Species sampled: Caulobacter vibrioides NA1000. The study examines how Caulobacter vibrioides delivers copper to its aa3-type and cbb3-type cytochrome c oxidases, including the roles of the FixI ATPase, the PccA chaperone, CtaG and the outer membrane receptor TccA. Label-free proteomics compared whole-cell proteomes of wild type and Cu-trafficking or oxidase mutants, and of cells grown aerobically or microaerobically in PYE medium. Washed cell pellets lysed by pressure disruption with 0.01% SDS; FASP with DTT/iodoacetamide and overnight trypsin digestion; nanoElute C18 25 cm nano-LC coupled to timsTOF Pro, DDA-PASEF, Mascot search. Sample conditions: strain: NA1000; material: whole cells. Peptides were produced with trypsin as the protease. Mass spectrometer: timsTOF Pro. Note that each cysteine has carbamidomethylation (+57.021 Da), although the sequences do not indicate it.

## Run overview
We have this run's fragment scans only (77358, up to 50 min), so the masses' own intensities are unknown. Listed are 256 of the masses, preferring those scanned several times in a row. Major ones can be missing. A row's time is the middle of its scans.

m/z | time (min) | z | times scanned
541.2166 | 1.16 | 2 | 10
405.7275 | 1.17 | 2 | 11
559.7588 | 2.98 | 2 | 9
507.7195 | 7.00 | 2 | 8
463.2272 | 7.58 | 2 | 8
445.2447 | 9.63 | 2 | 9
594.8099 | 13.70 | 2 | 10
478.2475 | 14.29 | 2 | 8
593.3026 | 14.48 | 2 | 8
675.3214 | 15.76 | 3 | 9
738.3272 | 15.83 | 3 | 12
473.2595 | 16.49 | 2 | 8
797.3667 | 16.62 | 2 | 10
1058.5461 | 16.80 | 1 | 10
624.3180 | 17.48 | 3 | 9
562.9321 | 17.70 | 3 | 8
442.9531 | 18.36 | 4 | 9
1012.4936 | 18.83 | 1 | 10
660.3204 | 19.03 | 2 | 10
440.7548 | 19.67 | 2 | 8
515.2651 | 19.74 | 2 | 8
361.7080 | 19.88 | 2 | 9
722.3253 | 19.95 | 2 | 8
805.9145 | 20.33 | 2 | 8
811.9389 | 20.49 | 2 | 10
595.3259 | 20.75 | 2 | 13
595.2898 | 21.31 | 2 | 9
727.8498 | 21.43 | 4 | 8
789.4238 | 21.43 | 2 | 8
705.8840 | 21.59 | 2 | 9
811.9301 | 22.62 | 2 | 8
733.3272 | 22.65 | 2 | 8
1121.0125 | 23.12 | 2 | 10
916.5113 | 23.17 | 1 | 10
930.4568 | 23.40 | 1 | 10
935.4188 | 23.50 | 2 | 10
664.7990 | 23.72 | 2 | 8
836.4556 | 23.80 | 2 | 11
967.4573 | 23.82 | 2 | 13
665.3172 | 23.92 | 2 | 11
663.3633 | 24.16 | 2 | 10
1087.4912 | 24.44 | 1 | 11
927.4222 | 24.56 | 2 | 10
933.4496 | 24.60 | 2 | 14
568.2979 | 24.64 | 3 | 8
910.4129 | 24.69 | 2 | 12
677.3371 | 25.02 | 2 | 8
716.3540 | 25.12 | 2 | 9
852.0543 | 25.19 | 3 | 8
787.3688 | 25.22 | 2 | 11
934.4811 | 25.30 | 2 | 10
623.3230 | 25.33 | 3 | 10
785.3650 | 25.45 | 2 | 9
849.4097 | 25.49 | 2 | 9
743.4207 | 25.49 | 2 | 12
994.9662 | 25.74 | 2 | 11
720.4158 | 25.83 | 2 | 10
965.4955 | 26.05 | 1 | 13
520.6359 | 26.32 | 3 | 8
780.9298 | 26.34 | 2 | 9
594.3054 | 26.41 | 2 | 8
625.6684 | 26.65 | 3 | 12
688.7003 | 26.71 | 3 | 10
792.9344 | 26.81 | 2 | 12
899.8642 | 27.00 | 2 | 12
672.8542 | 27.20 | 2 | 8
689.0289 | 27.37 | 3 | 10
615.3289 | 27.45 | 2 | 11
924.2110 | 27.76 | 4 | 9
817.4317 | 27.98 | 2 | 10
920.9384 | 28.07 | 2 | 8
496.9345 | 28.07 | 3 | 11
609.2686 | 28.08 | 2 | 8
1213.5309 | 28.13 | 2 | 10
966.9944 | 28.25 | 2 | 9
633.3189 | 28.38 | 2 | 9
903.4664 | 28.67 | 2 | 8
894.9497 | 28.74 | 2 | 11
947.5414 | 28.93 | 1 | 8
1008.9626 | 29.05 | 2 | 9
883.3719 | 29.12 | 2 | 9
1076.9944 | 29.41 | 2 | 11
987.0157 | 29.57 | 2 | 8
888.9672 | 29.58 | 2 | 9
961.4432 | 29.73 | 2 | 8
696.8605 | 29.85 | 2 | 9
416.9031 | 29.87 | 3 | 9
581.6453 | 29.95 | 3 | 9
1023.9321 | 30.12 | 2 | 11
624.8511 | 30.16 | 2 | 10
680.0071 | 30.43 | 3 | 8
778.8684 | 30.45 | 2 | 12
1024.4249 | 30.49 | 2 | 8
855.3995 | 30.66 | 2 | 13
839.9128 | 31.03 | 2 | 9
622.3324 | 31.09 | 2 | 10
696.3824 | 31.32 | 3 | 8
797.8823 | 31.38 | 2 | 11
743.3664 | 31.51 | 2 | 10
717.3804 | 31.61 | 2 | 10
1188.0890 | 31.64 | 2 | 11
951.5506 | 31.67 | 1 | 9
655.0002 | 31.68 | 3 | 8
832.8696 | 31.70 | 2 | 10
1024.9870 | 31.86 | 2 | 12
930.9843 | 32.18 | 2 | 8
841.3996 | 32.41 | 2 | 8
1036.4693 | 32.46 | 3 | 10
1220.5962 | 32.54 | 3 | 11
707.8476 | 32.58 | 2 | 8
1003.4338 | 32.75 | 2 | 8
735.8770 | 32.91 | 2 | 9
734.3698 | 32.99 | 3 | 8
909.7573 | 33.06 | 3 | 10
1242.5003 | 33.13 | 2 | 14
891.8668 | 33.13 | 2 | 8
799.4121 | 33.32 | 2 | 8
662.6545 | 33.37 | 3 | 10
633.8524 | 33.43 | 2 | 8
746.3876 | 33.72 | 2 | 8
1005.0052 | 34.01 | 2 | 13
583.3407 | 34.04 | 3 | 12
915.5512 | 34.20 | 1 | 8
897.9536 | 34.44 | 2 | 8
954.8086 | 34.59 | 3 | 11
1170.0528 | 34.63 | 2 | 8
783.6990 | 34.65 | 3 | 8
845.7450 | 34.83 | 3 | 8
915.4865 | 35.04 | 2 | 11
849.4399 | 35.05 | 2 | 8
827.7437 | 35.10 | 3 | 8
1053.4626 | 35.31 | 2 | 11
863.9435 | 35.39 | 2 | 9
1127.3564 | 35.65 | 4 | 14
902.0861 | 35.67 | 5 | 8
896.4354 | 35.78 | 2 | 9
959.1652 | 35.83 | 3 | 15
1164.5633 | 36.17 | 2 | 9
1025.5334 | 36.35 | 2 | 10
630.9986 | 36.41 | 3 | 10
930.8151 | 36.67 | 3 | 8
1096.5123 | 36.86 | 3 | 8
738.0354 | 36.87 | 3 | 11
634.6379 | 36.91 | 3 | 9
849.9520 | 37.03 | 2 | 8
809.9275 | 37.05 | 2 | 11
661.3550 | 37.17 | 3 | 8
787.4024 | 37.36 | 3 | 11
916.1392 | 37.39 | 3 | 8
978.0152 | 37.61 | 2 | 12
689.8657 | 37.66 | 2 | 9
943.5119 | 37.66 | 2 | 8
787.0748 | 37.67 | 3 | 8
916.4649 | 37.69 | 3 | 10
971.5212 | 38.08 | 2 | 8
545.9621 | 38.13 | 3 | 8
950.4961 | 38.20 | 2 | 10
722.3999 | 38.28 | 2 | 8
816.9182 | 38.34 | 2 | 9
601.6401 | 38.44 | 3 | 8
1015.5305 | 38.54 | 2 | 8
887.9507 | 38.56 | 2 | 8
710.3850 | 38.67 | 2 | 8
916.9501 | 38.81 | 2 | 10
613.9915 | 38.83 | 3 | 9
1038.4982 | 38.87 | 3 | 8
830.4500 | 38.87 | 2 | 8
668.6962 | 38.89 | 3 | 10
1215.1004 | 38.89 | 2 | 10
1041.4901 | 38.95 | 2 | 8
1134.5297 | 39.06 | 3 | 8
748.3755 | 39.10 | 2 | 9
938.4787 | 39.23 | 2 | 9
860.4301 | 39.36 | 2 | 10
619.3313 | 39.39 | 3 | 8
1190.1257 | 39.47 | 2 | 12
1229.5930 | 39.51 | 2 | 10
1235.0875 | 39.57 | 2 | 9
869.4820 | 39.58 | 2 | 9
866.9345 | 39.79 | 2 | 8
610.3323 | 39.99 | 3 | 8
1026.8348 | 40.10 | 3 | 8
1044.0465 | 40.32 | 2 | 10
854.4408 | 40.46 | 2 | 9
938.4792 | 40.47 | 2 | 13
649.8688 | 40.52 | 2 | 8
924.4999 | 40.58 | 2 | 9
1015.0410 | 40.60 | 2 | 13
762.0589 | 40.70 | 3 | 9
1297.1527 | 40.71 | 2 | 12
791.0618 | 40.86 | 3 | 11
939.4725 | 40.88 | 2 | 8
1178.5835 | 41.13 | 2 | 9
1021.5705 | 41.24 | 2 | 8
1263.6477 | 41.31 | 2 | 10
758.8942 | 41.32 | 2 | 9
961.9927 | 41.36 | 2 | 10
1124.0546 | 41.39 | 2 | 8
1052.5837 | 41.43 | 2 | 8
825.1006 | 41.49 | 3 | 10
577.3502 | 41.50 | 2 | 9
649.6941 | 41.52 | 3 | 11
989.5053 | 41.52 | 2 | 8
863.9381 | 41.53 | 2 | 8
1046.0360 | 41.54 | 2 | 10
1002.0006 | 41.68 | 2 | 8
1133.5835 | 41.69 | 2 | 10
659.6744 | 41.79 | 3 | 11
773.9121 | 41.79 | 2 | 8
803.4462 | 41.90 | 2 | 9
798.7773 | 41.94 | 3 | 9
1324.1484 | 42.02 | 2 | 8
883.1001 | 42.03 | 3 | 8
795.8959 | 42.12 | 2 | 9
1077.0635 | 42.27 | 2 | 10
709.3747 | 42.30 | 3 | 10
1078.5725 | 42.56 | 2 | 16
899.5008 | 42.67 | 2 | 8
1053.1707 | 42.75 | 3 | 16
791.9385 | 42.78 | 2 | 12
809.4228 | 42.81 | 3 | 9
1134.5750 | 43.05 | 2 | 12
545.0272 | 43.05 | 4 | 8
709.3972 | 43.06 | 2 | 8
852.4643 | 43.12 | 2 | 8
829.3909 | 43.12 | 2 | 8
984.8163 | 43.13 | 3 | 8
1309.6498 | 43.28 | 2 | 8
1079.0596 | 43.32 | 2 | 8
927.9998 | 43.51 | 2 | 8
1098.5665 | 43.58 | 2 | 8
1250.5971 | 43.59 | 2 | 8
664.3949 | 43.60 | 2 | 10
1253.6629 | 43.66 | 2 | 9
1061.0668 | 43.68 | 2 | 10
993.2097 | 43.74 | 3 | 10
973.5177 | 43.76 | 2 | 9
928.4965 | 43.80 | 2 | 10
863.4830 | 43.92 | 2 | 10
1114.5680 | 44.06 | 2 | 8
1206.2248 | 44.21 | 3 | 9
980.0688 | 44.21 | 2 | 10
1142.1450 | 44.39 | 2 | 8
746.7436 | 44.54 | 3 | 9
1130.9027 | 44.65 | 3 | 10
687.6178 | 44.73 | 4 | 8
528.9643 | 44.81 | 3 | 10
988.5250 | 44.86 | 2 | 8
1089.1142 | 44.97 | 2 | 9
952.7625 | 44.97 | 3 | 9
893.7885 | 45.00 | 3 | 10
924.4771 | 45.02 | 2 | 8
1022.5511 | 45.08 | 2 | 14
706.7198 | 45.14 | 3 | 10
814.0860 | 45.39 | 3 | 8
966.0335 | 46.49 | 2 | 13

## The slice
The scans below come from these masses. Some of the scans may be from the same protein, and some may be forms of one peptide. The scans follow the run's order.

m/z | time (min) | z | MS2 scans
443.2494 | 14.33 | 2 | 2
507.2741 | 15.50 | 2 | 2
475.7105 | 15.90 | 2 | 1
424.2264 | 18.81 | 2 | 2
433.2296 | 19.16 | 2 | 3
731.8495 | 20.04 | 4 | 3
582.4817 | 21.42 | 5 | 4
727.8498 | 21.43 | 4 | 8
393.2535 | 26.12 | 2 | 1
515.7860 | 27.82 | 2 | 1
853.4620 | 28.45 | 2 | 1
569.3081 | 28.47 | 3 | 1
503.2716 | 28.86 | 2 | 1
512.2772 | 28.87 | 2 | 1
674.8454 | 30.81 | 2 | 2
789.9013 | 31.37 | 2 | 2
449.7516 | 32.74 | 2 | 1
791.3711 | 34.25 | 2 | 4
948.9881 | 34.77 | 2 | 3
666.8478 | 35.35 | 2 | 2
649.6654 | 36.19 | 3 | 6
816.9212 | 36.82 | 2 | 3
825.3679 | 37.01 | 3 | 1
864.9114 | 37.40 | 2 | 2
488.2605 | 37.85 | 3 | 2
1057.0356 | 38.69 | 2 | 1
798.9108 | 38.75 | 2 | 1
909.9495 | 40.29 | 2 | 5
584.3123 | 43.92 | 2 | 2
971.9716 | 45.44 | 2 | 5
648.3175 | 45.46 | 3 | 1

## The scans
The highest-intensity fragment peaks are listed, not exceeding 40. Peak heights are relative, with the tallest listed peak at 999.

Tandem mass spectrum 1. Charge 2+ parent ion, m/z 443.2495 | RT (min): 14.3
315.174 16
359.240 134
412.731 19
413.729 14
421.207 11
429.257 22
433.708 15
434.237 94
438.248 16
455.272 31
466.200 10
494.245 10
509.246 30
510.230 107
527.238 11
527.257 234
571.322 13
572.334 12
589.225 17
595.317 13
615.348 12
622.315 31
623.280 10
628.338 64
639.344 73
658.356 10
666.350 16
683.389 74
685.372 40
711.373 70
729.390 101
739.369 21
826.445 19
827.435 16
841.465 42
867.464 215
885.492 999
Explained peaks: 315.174 b3; 359.240 y3; 434.237 prec-H2O(2+); 509.246 b5-H2O; 510.230 b5-NH3; 527.257 b5; 571.322 y5; 628.338 y6; 711.373 b7; 729.390 y7; 885.492 prec
Candidate: RTGPDLAR
Estimated confidence: secure
Source protein: Cytochrome cbb3 oxidase, cytochrome c subunit ccoO (ccoO, A0A0H3C6N3)

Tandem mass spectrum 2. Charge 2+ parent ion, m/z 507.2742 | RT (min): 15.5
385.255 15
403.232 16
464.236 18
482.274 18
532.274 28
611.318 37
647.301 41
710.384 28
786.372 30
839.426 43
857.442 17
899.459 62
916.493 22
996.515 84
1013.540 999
Explained peaks: 403.232 y3; 482.274 b4; 532.274 y4; 611.318 b5; 647.301 y5; 710.384 b6; 786.372 y6-NH3; 839.426 b7; 899.459 y7-NH3; 916.493 y7; 1013.540 prec
Candidate: PLRDEVER
Estimated confidence: secure
Source protein: Cytochrome cbb3 oxidase, cytochrome c subunit ccoO (ccoO, A0A0H3C6N3)

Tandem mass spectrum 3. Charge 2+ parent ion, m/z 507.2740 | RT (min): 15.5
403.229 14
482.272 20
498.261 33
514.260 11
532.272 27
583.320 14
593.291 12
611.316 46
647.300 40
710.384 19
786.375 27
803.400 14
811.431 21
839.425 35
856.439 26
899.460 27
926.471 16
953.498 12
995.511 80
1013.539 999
The same precursor as scan 2 and at about the same time. The peaks in common include that scan's b4, b5, b6, b7, y3, y4 and y5.
Explained peaks: 403.229 y3; 482.272 b4; 514.260 y4-H2O; 532.272 y4; 583.320 a5; 611.316 b5; 647.300 y5; 710.384 b6; 786.375 y6-NH3; 803.400 y6; 811.431 a7; 839.425 b7; 899.460 y7-NH3; 1013.539 prec
Candidate: PLRDEVER
Estimated confidence: secure
Source protein: Cytochrome cbb3 oxidase, cytochrome c subunit ccoO (ccoO, A0A0H3C6N3)

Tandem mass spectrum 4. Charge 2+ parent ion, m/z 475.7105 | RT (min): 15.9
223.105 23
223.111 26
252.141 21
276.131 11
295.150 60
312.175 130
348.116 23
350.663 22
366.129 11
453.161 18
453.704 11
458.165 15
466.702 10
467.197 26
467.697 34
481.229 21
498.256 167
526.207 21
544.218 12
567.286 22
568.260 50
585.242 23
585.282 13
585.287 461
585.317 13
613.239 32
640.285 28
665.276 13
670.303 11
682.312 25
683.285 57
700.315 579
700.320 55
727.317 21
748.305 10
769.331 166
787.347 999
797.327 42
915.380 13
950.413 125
Explained peaks: 223.105 a2; 295.150 y2-NH3; 312.175 y2; 348.116 b3-H2O; 350.663 y5(2+); 366.129 b3; 453.161 b4; 466.702 prec-H2O(2+); 467.197 prec-NH3(2+); 481.229 y3-NH3; 498.256 y3; 526.207 internal DSWH; 568.260 y4-NH3; 585.287 y4; 683.285 y5-NH3; 700.315 y5; 769.331 y6-H2O; 787.347 y6; 950.413 prec
Candidate: YSDSWHR
Estimated confidence: secure
Source protein: Cytochrome cbb3 oxidase, cytochrome c subunit ccoO (ccoO, A0A0H3C6N3)

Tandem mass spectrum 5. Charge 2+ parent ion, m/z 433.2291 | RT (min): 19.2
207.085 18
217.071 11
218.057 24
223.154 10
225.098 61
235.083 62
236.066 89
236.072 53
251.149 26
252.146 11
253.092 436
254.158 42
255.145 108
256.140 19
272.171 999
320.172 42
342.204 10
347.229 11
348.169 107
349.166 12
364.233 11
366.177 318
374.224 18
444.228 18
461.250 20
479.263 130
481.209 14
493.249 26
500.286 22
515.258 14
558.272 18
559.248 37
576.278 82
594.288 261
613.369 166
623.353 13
Explained peaks: 223.154 internal HL-CO; 225.098 a2; 235.083 b2-H2O; 251.149 internal HL; 253.092 b2; 255.145 y2-NH3; 272.171 y2; 342.204 internal LID; 348.169 b3-H2O; 364.233 internal HLI; 366.177 b3; 461.250 b4-H2O; 479.263 b4; 500.286 y4; 576.278 b5-H2O; 594.288 b5; 613.369 y5
Candidate: DHLIDPR
Estimated confidence: secure
Source protein: Cytochrome cbb3 oxidase, cytochrome c subunit ccoO (ccoO, A0A0H3C6N3)

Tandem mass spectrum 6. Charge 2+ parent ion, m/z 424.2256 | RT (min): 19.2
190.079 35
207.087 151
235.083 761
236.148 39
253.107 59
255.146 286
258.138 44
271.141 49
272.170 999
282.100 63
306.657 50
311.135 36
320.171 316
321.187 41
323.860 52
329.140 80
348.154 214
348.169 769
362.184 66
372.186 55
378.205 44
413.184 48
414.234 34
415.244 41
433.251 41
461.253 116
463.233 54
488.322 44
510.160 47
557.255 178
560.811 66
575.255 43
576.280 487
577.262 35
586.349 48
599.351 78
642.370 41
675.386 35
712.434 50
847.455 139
Against scan 5, the neutral mass is about 18.01 Da lighter. The peaks in common include scan 5's y2. Shifted by that mass: that scan's b2 to 235.083, b3 to 348.169, b4 to 461.253, b5 to 576.280.
Explained peaks: 207.087 a2; 235.083 b2; 255.146 y2-NH3; 272.170 y2; 320.171 a3; 348.169 b3; 461.253 b4; 576.280 b5
Candidate: D[-18.0106]HLIDPR
Estimated confidence: probable
Source protein: Cytochrome cbb3 oxidase, cytochrome c subunit ccoO (ccoO, A0A0H3C6N3)

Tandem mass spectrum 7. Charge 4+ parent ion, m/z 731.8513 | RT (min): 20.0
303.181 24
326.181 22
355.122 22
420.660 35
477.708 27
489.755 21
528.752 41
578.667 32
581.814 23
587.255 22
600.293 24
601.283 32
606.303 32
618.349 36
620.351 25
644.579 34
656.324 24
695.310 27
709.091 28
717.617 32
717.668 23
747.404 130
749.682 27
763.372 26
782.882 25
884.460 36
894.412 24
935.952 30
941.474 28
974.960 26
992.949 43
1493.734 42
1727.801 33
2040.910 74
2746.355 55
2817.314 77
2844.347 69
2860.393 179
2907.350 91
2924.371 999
Explained peaks: 303.181 y3; 528.752 y10(2+); 618.349 y6; 747.404 y7; 884.460 y8; 941.474 y9; 2040.910 b20; 2924.371 prec
Candidate: SM[+15.9949]NNVGRPTRPEAANDAAN[+0.9840]GHETLTGAR
Estimated confidence: outside chance
Competing matches: SM[+15.9949]NNVGRPTRPEAANDAANGHETLTGAR isolated at M+1 - outside chance
Source protein: Probable glycine dehydrogenase (decarboxylating) subunit 2 (gcvPB, A0A0H3CCC5), if the peptide is right

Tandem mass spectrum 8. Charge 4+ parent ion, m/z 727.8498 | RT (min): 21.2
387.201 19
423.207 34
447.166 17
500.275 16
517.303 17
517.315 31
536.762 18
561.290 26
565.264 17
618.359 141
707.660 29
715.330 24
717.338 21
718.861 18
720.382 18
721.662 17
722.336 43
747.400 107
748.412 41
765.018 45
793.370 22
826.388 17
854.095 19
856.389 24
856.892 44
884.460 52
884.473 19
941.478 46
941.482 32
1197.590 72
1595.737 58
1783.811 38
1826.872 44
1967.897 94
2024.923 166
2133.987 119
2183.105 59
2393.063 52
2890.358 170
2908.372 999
Explained peaks: 387.201 y4-NH3; 447.166 b4; 517.315 y5; 618.359 y6; 747.400 y7; 856.389 b16(2+); 856.892 b16(2+) isotope; 884.460 y8; 941.482 y9; 1197.590 y12; 1967.897 b19; 2024.923 b20; 2908.372 prec
Candidate: SMNNVGRPTRPEAAN[+0.9840]DAANGHETLTGAR
Estimated confidence: outside chance
Source protein: Probable glycine dehydrogenase (decarboxylating) subunit 2 (gcvPB, A0A0H3CCC5), if the peptide is right

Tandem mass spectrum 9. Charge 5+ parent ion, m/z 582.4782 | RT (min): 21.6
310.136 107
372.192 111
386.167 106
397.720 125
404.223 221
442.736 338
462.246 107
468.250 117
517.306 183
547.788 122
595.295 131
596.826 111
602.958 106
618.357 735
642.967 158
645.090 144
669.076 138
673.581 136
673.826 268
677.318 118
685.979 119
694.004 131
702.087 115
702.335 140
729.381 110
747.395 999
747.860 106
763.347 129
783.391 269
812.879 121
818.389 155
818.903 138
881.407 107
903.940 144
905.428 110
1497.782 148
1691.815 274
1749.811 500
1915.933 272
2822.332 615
Explained peaks: 386.167 internal EAAN; 404.223 y4; 442.736 y8(2+); 517.306 y5; 618.357 y6; 729.381 y7-H2O; 747.395 y7
Candidate: SMNNVGRPTRPEAANDAAN[+0.9840]GHETLTGAR
Estimated confidence: outside chance
Competing matches: SMN[+0.9840]NVGRPTRPEAANDAANGHETLTGAR - outside chance; SMNNVGRPTRPEAAN[+0.9840]DAANGHETLTGAR - outside chance; SMNN[+0.9840]VGRPTRPEAANDAANGHETLTGAR - outside chance
Source protein: Probable glycine dehydrogenase (decarboxylating) subunit 2 (gcvPB, A0A0H3CCC5), if the peptide is right

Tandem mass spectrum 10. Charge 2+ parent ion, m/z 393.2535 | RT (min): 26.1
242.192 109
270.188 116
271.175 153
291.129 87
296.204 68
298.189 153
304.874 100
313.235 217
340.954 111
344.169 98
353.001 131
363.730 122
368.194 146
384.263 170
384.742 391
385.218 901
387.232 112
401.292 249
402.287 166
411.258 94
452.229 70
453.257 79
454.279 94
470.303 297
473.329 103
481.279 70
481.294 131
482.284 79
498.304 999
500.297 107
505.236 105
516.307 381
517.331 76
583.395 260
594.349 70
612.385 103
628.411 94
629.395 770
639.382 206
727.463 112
Explained peaks: no ion series assigned
Candidate: no peptide assigned

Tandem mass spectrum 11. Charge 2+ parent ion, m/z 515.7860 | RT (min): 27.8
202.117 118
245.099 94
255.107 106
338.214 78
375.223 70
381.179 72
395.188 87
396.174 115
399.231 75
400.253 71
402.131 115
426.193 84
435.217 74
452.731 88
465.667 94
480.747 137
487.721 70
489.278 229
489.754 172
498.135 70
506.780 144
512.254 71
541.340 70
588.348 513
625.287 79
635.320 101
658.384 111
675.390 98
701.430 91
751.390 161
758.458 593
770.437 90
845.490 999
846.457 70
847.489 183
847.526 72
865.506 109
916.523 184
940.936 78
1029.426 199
Explained peaks: 255.107 b3-H2O; 426.193 b5-NH3; 489.278 y4; 506.780 prec-H2O(2+); 588.348 y5; 701.430 y6; 758.458 y7; 845.490 y8; 916.523 y9
Candidate: NASGLVNLSR
Estimated confidence: secure
Source protein: Major facilitator superfamily transporter (CCNA_03831, A0A0H3CDB1)

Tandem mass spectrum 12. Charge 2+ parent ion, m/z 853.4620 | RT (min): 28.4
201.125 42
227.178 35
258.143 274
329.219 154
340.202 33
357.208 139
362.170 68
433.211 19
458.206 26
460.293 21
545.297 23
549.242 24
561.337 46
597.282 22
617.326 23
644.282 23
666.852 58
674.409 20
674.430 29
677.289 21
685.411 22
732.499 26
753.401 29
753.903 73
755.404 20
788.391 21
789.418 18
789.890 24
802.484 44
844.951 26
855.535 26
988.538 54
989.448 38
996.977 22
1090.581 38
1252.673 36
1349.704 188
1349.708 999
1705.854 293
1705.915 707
Explained peaks: 201.125 b2; 258.143 b3; 329.219 y3-NH3; 357.208 b4; 362.170 internal PYT; 433.211 internal PYTA; 460.293 y4; 545.297 y10(2+); 561.337 y5; 617.326 b6; 666.852 y12-NH3(2+); 674.430 y6; 753.401 y14(2+); 789.418 b8; 802.484 y7; 844.951 prec-NH3(2+); 988.538 y9; 1252.673 y11; 1349.704 y12; 1705.915 prec
Candidate: TVGVPYTADQITNAKK
Estimated confidence: secure
Source protein: Cytochrome cbb3 oxidase, cytochrome c subunit ccoO (ccoO, A0A0H3C6N3)

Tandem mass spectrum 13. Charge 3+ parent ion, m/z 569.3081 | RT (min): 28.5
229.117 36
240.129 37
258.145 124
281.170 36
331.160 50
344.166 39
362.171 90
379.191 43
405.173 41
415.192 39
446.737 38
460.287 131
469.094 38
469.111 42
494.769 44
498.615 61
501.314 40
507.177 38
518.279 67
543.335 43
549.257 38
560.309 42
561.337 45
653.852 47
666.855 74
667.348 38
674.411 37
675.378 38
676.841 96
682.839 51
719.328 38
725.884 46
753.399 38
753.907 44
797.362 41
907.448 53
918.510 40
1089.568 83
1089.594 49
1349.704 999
The same neutral mass as scan 12, at another charge and at about the same time. Shared peaks include scan 12's b3, y4, y5, y12 and y14(2+).
Explained peaks: 258.145 b3; 281.170 y5(2+); 362.171 internal PYT; 460.287 y4; 494.769 y9(2+); 543.335 y5-H2O; 561.337 y5; 666.855 y12-NH3(2+); 674.411 y6; 753.399 y14(2+); 753.907 y14(2+) isotope; 1089.594 y10; 1349.704 y12
Candidate: TVGVPYTADQITNAKK
Estimated confidence: secure
Source protein: Cytochrome cbb3 oxidase, cytochrome c subunit ccoO (ccoO, A0A0H3C6N3)

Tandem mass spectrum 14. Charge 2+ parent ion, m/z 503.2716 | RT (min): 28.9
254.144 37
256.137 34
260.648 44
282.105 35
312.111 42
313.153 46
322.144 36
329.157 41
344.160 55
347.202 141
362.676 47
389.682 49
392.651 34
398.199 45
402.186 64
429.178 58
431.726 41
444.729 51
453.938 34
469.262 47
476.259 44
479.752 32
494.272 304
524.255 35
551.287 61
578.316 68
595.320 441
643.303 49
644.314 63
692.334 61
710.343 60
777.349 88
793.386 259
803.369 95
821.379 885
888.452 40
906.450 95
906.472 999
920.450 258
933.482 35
Explained peaks: 347.202 y3; 444.729 y8-H2O(2+); 476.259 y4-H2O; 494.272 y4; 595.320 y5; 692.334 y6-H2O; 710.343 y6; 793.386 y7; 888.452 y8-H2O; 906.472 y8
Candidate: VLT[-18.0106]DTFTAR
Estimated confidence: favoured
Competing matches: VLTD[-18.0106]TFTAR - outside chance
Source protein: Acetolactate synthase (CCNA_00397, A0A0H3C5S6)

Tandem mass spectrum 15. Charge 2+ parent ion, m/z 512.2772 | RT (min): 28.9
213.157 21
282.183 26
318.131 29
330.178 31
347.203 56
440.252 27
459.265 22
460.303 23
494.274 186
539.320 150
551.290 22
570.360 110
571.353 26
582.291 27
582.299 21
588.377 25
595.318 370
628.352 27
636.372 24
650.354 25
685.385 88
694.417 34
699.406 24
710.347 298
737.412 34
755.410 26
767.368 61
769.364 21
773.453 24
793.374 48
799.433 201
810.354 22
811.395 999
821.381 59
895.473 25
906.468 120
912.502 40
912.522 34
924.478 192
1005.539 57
Explained peaks: 213.157 b2; 318.131 internal TDT; 330.178 y3-NH3; 347.203 y3; 494.274 y4; 595.318 y5; 710.347 y6; 811.395 y7; 906.468 y8-H2O; 924.478 y8
Candidate: VLTDTFTAR
Estimated confidence: secure
Source protein: Acetolactate synthase (CCNA_00397, A0A0H3C5S6)

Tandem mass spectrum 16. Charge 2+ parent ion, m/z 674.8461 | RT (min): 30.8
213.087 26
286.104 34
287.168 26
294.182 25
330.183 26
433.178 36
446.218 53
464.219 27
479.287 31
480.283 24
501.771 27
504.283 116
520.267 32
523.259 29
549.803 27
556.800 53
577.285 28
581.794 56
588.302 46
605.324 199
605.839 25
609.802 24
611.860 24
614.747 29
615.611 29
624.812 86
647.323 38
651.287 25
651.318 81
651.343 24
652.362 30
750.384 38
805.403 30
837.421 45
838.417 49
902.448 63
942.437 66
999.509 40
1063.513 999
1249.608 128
Explained peaks: 504.283 y4; 523.259 y9-H2O(2+); 581.794 y10(2+); 651.318 y5; 750.384 y6; 837.421 y7; 999.509 y9-CH4SO; 1063.513 y9
Candidate: SVVPESVM[+15.9949]PPYK
Estimated confidence: secure
Source protein: Cytochrome cbb3 oxidase, cytochrome c subunit ccoO (ccoO, A0A0H3C6N3)

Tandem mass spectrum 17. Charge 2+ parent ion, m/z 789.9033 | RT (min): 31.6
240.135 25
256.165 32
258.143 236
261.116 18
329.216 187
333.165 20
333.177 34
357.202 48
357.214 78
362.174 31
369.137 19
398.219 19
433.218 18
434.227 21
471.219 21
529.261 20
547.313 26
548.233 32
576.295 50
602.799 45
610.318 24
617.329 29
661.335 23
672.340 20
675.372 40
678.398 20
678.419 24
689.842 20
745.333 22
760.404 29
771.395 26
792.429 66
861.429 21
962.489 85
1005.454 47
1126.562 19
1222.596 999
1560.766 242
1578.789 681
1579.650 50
Compared with scan 13, this peptide measures about 127.11 Da lighter. Recurring here: scan 13's b3. Shifted by that mass: that scan's y4 to 333.177 (y3 here), y5 to 434.227 (y4 here), y6 to 547.313 (y5 here), y10 to 962.489 (y9 here), y12 to 1222.596 (y11 here).
Explained peaks: 240.135 b3-H2O; 256.165 internal VGV; 258.143 b3; 329.216 a4; 333.177 y3; 357.214 b4; 362.174 internal PYT; 434.227 y4; 547.313 y5; 548.233 internal PYTAD; 602.799 y11-H2O(2+); 617.329 b6; 661.335 y12(2+); 675.372 y6; 689.842 y13(2+); 771.395 b8-H2O; 861.429 y8; 962.489 y9; 1222.596 y11
Candidate: TVGVPYTADQITN[+0.9840]AK
Estimated confidence: probable
Source protein: Cytochrome cbb3 oxidase, cytochrome c subunit ccoO (ccoO, A0A0H3C6N3)

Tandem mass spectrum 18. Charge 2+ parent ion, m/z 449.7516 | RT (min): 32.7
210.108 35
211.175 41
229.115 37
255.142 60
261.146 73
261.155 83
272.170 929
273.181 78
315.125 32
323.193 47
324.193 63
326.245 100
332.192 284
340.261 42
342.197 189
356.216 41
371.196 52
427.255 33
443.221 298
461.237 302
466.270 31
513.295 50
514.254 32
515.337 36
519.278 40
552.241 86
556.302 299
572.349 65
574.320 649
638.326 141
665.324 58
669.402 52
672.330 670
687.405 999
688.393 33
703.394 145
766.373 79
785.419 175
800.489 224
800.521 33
Explained peaks: 255.142 y2-NH3; 272.170 y2; 324.193 b3-H2O; 342.197 b3; 672.330 y6; 785.419 y7
Candidate: LLDLGDPR
Estimated confidence: favoured
Source protein: Acetolactate synthase (CCNA_00397, A0A0H3C5S6), if the peptide is right
Probably mixed in: VLLLEAGGK/2 at m/z 450.28, with 261.155 y3; 326.245 b3; 332.192 y4; 461.237 y5; 574.320 y6; 687.405 y7; 800.489 y8

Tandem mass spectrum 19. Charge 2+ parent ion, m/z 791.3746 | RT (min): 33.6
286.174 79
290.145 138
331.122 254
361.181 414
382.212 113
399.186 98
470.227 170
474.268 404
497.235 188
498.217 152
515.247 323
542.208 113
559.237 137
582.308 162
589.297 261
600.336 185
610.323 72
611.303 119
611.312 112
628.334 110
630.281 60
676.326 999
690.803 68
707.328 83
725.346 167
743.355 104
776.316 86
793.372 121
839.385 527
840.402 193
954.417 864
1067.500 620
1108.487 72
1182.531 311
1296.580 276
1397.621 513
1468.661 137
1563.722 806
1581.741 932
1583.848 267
Explained peaks: 286.174 b3; 290.145 y2; 331.122 internal TND; 361.181 y3; 382.212 b4-H2O; 474.268 y4; 497.235 b5-H2O; 498.217 b5-NH3; 515.247 b5; 589.297 y5; 600.336 a6; 610.323 b6-H2O; 611.303 b6-NH3; 628.334 b6; 676.326 y6; 690.803 y12-NH3(2+); 725.346 b7-H2O; 743.355 b7; 839.385 y7; 954.417 y8; 1067.500 y9; 1108.487 b10; 1182.531 y10; 1296.580 y11; 1397.621 y12; 1468.661 y13; 1581.741 prec
Candidate: LATNDLDYSDIADR
Estimated confidence: secure
Source protein: Cytochrome cbb3 oxidase, cytochrome c subunit ccoO (ccoO, A0A0H3C6N3)

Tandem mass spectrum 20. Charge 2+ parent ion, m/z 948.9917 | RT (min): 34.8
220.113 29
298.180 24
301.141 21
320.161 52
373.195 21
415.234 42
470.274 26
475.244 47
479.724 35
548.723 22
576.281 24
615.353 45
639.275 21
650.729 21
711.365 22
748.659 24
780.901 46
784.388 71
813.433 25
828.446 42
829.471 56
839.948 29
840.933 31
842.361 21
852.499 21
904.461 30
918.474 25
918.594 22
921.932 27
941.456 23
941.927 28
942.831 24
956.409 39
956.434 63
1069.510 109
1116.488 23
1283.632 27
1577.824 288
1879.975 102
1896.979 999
Explained peaks: 320.161 b3; 475.244 y3; 576.281 y4; 615.353 b6; 780.901 y14-NH3(2+); 784.388 y6; 839.948 y15(2+); 904.461 y16-H2O(2+); 956.434 y8; 1069.510 y9; 1577.824 y14; 1896.979 prec
Candidate: AFTPVVNVIGDHATYHR
Estimated confidence: secure
Source protein: Acetolactate synthase (CCNA_00397, A0A0H3C5S6)

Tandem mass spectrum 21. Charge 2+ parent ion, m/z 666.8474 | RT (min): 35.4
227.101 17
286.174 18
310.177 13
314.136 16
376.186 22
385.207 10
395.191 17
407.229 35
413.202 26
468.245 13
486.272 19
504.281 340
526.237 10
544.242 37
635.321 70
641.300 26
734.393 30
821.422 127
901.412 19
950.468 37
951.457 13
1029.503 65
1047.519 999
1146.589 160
Relative to scan 16, this peptide measures about 16.00 Da lighter. The peaks in common include that scan's y4. Moved by the same mass: scan 16's y5 to 635.321, y6 to 734.393, y7 to 821.422, y9 to 1047.519.
Explained peaks: 227.101 internal PE; 286.174 b3; 310.177 y2; 314.136 internal PES; 407.229 y3; 413.202 internal VPES; 486.272 y4-H2O; 504.281 y4; 544.242 internal PESVM; 635.321 y5; 641.300 internal PESVMP; 734.393 y6; 821.422 y7; 950.468 y8; 1029.503 y9-H2O; 1047.519 y9; 1146.589 y10
Candidate: SVVPESVMPPYK
Estimated confidence: secure
Source protein: Cytochrome cbb3 oxidase, cytochrome c subunit ccoO (ccoO, A0A0H3C6N3)

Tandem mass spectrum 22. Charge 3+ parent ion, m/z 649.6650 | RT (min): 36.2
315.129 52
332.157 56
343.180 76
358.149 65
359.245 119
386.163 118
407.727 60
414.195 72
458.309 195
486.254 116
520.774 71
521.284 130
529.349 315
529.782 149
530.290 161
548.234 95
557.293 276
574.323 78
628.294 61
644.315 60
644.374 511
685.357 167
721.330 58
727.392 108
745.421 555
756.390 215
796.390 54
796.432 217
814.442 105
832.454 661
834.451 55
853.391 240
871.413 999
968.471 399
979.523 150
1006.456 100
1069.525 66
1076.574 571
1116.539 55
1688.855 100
Explained peaks: 315.129 internal QAD; 343.180 b6(2+); 407.727 y8-H2O(2+); 458.309 y4; 486.254 b4; 529.349 y5; 529.782 y10-H2O(2+); 548.234 internal PFSTD; 557.293 b5; 644.374 y6; 685.357 b6; 745.421 y7; 756.390 b7; 814.442 y8-H2O; 832.454 y8; 871.413 b8; 968.471 b9; 979.523 y9; 1076.574 y10
Candidate: KDLEAQADPFSTDAVALR
Estimated confidence: secure
Source protein: Cytochrome cbb3 oxidase, cytochrome c subunit ccoO (ccoO, A0A0H3C6N3)

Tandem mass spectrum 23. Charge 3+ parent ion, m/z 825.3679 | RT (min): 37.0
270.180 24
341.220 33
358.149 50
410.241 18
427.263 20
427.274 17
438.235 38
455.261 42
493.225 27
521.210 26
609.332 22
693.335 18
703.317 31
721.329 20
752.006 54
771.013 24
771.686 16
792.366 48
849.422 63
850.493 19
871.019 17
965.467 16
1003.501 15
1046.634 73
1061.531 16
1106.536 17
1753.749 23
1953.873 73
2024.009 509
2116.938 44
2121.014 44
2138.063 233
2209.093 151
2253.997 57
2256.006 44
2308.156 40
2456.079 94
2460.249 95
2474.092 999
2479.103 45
Explained peaks: 358.149 b3; 521.210 b4; 693.335 a6; 703.317 b6-H2O; 721.329 b6; 752.006 y19(3+); 771.013 y20(3+); 792.366 b7; 849.422 y7; 1753.749 y15; 1953.873 y17; 2116.938 y18; 2253.997 y19; 2474.092 prec
Candidate: YGHYSLAAESMYDHPFQWGSK
Estimated confidence: probable
Source protein: Cytochrome cbb3 oxidase, cytochrome c subunit ccoO (ccoO, A0A0H3C6N3)

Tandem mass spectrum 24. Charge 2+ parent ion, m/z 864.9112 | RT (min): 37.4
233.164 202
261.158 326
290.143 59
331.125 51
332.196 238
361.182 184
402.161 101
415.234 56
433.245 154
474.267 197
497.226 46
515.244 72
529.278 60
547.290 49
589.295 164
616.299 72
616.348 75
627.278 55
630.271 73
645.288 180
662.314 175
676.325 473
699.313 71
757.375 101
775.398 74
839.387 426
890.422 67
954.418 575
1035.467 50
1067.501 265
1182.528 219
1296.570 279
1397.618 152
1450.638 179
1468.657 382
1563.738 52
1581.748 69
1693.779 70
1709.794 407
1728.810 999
Compared with scan 19, the neutral mass is about 147.07 Da heavier. The peaks in common include scan 19's y6, y7, y8, y9, y10, y11, y12 and y13. Shifted by that mass: scan 19's b3 to 433.245 (b4 here), b5 to 662.314 (b6 here), b6 to 775.398 (b7 here), b7 to 890.422 (b8 here).
Explained peaks: 233.164 a2; 261.158 b2; 290.143 y2; 331.125 internal TND; 332.196 b3; 361.182 y3; 402.161 internal ATND; 415.234 b4-H2O; 433.245 b4; 474.267 y4; 529.278 b5-H2O; 547.290 b5; 589.295 y5; 645.288 b6-NH3; 662.314 b6; 676.325 y6; 699.313 y12(2+); 775.398 b7; 839.387 y7; 890.422 b8; 954.418 y8; 1067.501 y9; 1182.528 y10; 1296.570 y11; 1397.618 y12; 1450.638 y13-H2O; 1468.657 y13; 1563.738 y14-H2O; 1581.748 y14; 1728.810 prec
Candidate: FLATNDLDYSDIADR
Estimated confidence: secure
Source protein: Cytochrome cbb3 oxidase, cytochrome c subunit ccoO (ccoO, A0A0H3C6N3)

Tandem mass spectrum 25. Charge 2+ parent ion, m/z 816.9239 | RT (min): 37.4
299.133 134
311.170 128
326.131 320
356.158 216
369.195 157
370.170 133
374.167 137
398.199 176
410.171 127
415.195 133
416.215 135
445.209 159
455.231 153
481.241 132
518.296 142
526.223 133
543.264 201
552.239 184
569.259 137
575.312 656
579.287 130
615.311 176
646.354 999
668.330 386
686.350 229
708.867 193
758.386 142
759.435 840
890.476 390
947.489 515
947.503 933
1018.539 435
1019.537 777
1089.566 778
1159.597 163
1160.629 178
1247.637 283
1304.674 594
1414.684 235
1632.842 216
Explained peaks: 311.170 b3-H2O; 374.167 internal TQGS; 455.231 b5-H2O; 518.296 y4; 575.312 y5; 615.311 b7; 646.354 y6; 668.330 b8-H2O; 686.350 b8; 758.386 y16-H2O(2+); 759.435 y7; 890.476 y8; 947.503 y9; 1018.539 y10; 1089.566 y11; 1160.629 y12; 1247.637 y13; 1304.674 y14; 1632.842 prec
Candidate: VTQGSAAAGMIAGLTER
Estimated confidence: secure
Source protein: Major facilitator superfamily transporter (CCNA_03831, A0A0H3CDB1)

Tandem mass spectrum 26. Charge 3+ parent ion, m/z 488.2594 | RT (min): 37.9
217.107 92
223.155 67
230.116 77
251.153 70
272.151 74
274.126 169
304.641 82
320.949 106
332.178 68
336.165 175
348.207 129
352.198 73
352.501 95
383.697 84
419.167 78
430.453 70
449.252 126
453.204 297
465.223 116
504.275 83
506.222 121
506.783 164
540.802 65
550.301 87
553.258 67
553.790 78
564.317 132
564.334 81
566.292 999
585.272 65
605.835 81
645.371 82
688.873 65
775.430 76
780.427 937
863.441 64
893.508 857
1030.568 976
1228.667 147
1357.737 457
Explained peaks: 336.165 internal TPH; 352.198 internal HIT; 383.697 b7-H2O(2+); 449.252 b8(2+); 453.204 y3; 506.783 y8-H2O(2+); 564.317 y9(2+); 566.292 y4; 605.835 y10-H2O(2+); 780.427 y6; 893.508 y7; 1030.568 y8; 1228.667 y10; 1357.737 y11-H2O
Candidate: SFTPHITLLYDR
Estimated confidence: secure
Source protein: 2'-5' RNA ligase family protein (CCNA_01713, A0A0H3C8S8)

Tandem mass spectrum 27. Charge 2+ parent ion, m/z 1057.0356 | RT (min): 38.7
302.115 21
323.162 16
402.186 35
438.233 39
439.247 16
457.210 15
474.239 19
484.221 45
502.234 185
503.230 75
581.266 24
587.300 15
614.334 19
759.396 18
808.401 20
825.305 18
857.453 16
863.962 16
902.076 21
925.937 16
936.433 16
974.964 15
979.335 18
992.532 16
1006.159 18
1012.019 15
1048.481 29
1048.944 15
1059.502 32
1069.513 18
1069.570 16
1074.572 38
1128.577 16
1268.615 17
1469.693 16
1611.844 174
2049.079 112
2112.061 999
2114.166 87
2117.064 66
Explained peaks: 302.115 b3; 438.233 b5-CH4SO; 474.239 a5; 484.221 b5-H2O; 502.234 b5; 581.266 b6-H2O; 1128.577 y12; 1268.615 b13; 1611.844 y17
Candidate: GPM[+15.9949]VTPPAFAAPDAASVEAVAK
Estimated confidence: uncertain
Source protein: Acetolactate synthase (CCNA_00397, A0A0H3C5S6), if the peptide is right

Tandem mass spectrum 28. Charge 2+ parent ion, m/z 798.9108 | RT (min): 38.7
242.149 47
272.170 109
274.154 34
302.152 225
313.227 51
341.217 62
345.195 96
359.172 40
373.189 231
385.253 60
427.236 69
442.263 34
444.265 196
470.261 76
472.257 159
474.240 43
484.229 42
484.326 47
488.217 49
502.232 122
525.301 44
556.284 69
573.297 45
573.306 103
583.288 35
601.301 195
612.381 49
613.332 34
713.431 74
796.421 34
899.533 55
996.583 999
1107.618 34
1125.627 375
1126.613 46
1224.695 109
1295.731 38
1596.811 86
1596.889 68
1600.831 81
Explained peaks: no ion series assigned
Candidate: no reliable match
A peptide near this m/z would explain some peaks: MGLAVEPVSTQVIPR/2 at m/z 798.94, with 272.170 y2; 302.152 b3; 373.189 b4; 385.253 y3; 472.257 b5; 484.326 y4; 601.301 b6; 612.381 y5; 713.431 y6; 899.533 y8; 996.583 y9; 1125.627 y10; 1224.695 y11; 1295.731 y12

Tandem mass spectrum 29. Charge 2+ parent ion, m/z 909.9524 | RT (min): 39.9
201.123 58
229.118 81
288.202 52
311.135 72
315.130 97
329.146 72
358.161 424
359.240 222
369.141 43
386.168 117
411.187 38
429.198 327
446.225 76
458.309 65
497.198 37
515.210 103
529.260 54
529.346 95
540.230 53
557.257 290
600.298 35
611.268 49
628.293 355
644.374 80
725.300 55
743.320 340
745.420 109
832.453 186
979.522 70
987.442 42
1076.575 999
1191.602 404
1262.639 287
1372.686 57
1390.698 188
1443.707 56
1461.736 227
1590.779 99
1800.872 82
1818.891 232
Relative to scan 22, this peptide measures about 128.08 Da lighter. Shared peaks include that scan's y4, y5, y6, y7, y8, y9 and y10. Shifted by that mass: scan 22's b5 to 429.198 (b4 here), b7 to 628.293 (b6 here), b8 to 743.320 (b7 here).
Explained peaks: 201.123 a2; 229.118 b2; 288.202 y2; 311.135 internal EAQ-H2O; 315.130 internal QAD; 329.146 internal EAQ; 358.161 b3; 359.240 y3; 386.168 internal AQAD; 411.187 b4-H2O; 429.198 b4; 458.309 y4; 529.260 a5; 529.346 y5; 540.230 b5-NH3; 557.257 b5; 600.298 a6; 611.268 b6-NH3; 628.293 b6; 644.374 y6; 743.320 b7; 745.420 y7; 832.453 y8; 979.522 y9; 987.442 b9; 1076.575 y10; 1191.602 y11; 1262.639 y12; 1372.686 y13-H2O; 1390.698 y13; 1461.736 y14; 1590.779 y15; 1818.891 prec
Candidate: DLEAQADPFSTDAVALR
Estimated confidence: secure
Source protein: Cytochrome cbb3 oxidase, cytochrome c subunit ccoO (ccoO, A0A0H3C6N3)

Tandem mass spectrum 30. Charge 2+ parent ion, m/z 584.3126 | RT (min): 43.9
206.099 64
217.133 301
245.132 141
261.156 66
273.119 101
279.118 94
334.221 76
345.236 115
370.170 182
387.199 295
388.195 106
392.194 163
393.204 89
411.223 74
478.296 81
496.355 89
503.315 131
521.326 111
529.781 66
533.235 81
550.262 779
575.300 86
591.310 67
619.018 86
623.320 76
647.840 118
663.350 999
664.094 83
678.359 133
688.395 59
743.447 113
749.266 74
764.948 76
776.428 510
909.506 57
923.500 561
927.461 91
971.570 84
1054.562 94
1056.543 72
Explained peaks: 217.133 a2; 245.132 b2; 273.119 y2-NH3; 279.118 internal MF; 370.170 y3-NH3; 387.199 y3; 533.235 y4-NH3; 550.262 y4; 663.350 y5; 776.428 y6; 923.500 y7
Candidate: LMFLLYPDR
Estimated confidence: secure
Source protein: 2'-5' RNA ligase family protein (CCNA_01713, A0A0H3C8S8)

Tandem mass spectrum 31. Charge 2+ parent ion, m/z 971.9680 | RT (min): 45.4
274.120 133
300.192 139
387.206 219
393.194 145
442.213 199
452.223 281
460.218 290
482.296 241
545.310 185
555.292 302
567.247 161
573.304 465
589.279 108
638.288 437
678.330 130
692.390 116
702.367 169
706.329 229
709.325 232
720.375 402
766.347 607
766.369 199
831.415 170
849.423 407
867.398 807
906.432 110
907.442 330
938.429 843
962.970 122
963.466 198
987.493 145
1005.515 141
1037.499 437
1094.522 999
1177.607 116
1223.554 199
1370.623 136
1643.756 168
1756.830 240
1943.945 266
Explained peaks: 274.120 internal LC; 300.192 b3; 387.206 internal LCL; 442.213 b4-H2O; 452.223 y4; 460.218 b4; 545.310 a5; 555.292 b5-H2O; 567.247 y5; 573.304 b5; 638.288 y6; 702.367 b6-H2O; 709.325 y7; 720.375 b6; 766.347 y8; 831.415 b7-H2O; 849.423 b7; 867.398 y9; 906.432 b8; 938.429 y10; 962.970 prec-H2O(2+); 963.466 prec-NH3(2+); 987.493 b9-H2O; 1005.515 b9; 1037.499 y11; 1094.522 y12; 1177.607 b11; 1223.554 y13; 1370.623 y14; 1643.756 y16; 1756.830 y17
Candidate: SVLCLFEGVATGAADGYGR
Estimated confidence: secure
Source protein: Acetolactate synthase (CCNA_00397, A0A0H3C5S6)

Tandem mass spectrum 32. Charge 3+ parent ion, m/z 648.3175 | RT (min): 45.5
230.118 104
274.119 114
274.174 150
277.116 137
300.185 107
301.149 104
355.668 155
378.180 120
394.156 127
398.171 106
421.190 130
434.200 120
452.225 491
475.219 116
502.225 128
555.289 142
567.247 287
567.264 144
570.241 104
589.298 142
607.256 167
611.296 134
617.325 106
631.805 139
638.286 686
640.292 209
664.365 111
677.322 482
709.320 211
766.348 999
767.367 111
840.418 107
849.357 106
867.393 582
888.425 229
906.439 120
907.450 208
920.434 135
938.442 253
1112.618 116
The same neutral mass as scan 31, at another charge and at about the same time. The peaks in common include scan 31's b8, y4, y5, y6, y7, y8, y9 and y10.
Explained peaks: 274.119 internal LC; 277.116 internal FE; 301.149 internal ATGA; 378.180 y3-NH3; 421.190 internal CLF; 434.200 y9(2+); 452.225 y4; 555.289 b5-H2O; 567.247 y5; 638.286 y6; 709.320 y7; 766.348 y8; 867.393 y9; 888.425 b8-H2O; 906.439 b8; 938.442 y10
Candidate: SVLCLFEGVATGAADGYGR
Estimated confidence: probable
Source protein: Acetolactate synthase (CCNA_00397, A0A0H3C5S6)

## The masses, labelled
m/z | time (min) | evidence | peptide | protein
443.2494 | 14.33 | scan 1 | RTGPDLAR | ccoO
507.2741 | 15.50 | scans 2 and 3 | PLRDEVER | ccoO
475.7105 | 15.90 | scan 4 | YSDSWHR | ccoO
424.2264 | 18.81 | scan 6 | D[-18.0106]HLIDPR | ccoO
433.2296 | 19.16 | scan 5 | DHLIDPR | ccoO
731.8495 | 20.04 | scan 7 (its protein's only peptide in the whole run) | SM[+15.9949]NNVGRPTRPEAANDAAN[+0.9840]GHETLTGAR (only a guess) | gcvPB, if the peptide is right (rests on one peptide)
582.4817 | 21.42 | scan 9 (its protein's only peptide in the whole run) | SMNNVGRPTRPEAANDAAN[+0.9840]GHETLTGAR (only a guess) | gcvPB, if the peptide is right (rests on one peptide)
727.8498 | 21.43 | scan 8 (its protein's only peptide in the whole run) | SMNNVGRPTRPEAAN[+0.9840]DAANGHETLTGAR (only a guess) | gcvPB, if the peptide is right (rests on one peptide)
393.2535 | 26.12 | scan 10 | unlabelled | -
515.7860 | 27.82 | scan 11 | NASGLVNLSR | Major facilitator superfamily transporter (A0A0H3CDB1)
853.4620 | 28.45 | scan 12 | TVGVPYTADQITNAKK | ccoO
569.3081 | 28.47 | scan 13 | TVGVPYTADQITNAKK | ccoO
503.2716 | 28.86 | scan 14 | VLT[-18.0106]DTFTAR (site uncertain) | Acetolactate synthase (A0A0H3C5S6)
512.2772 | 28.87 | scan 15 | VLTDTFTAR | Acetolactate synthase (A0A0H3C5S6)
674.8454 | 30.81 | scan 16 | SVVPESVM[+15.9949]PPYK | ccoO
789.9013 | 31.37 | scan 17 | TVGVPYTADQITN[+0.9840]AK | ccoO
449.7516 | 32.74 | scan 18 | LLDLGDPR (uncertain) | Acetolactate synthase (A0A0H3C5S6), if the peptide is right
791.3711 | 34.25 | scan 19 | LATNDLDYSDIADR | ccoO
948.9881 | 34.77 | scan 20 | AFTPVVNVIGDHATYHR | Acetolactate synthase (A0A0H3C5S6)
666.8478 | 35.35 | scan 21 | SVVPESVMPPYK | ccoO
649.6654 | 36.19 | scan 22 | KDLEAQADPFSTDAVALR | ccoO
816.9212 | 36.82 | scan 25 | VTQGSAAAGMIAGLTER | Major facilitator superfamily transporter (A0A0H3CDB1)
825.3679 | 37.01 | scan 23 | YGHYSLAAESMYDHPFQWGSK | ccoO
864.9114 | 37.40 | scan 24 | FLATNDLDYSDIADR | ccoO
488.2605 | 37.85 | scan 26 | SFTPHITLLYDR | 2'-5' RNA ligase family protein (A0A0H3C8S8)
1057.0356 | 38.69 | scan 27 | GPM[+15.9949]VTPPAFAAPDAASVEAVAK (uncertain) | Acetolactate synthase (A0A0H3C5S6), if the peptide is right
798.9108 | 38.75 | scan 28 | unlabelled | -
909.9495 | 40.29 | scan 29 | DLEAQADPFSTDAVALR | ccoO
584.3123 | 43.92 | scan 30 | LMFLLYPDR | 2'-5' RNA ligase family protein (A0A0H3C8S8)
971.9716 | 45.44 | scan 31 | SVLCLFEGVATGAADGYGR | Acetolactate synthase (A0A0H3C5S6)
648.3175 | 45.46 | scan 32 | SVLCLFEGVATGAADGYGR | Acetolactate synthase (A0A0H3C5S6)

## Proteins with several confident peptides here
- Scans 1, 2, 3, 4, 5, 6, 12, 13, 16, 17, 19, 21, 22, 23, 24 and 29: 12 peptides of Cytochrome cbb3 oxidase, cytochrome c subunit ccoO (ccoO, A0A0H3C6N3). These scans cover residues 78-114, 119-159 and 165-197 of its 247 residues.
- Scans 11 and 25: 2 peptides of Major facilitator superfamily transporter (CCNA_03831, A0A0H3CDB1). These scans cover residues 413-422 and 452-468 of its 533 residues.
- Scans 14, 15, 20, 31 and 32: 3 peptides of Acetolactate synthase (CCNA_00397, A0A0H3C5S6). These scans cover residues 42-60, 89-105 and 227-235 of its 512 residues. Scans 18 and 27 may belong here too.
- Scans 26 and 30: 2 peptides of 2'-5' RNA ligase family protein (CCNA_01713, A0A0H3C8S8). These scans cover residues 21-29 and 142-153 of its 192 residues.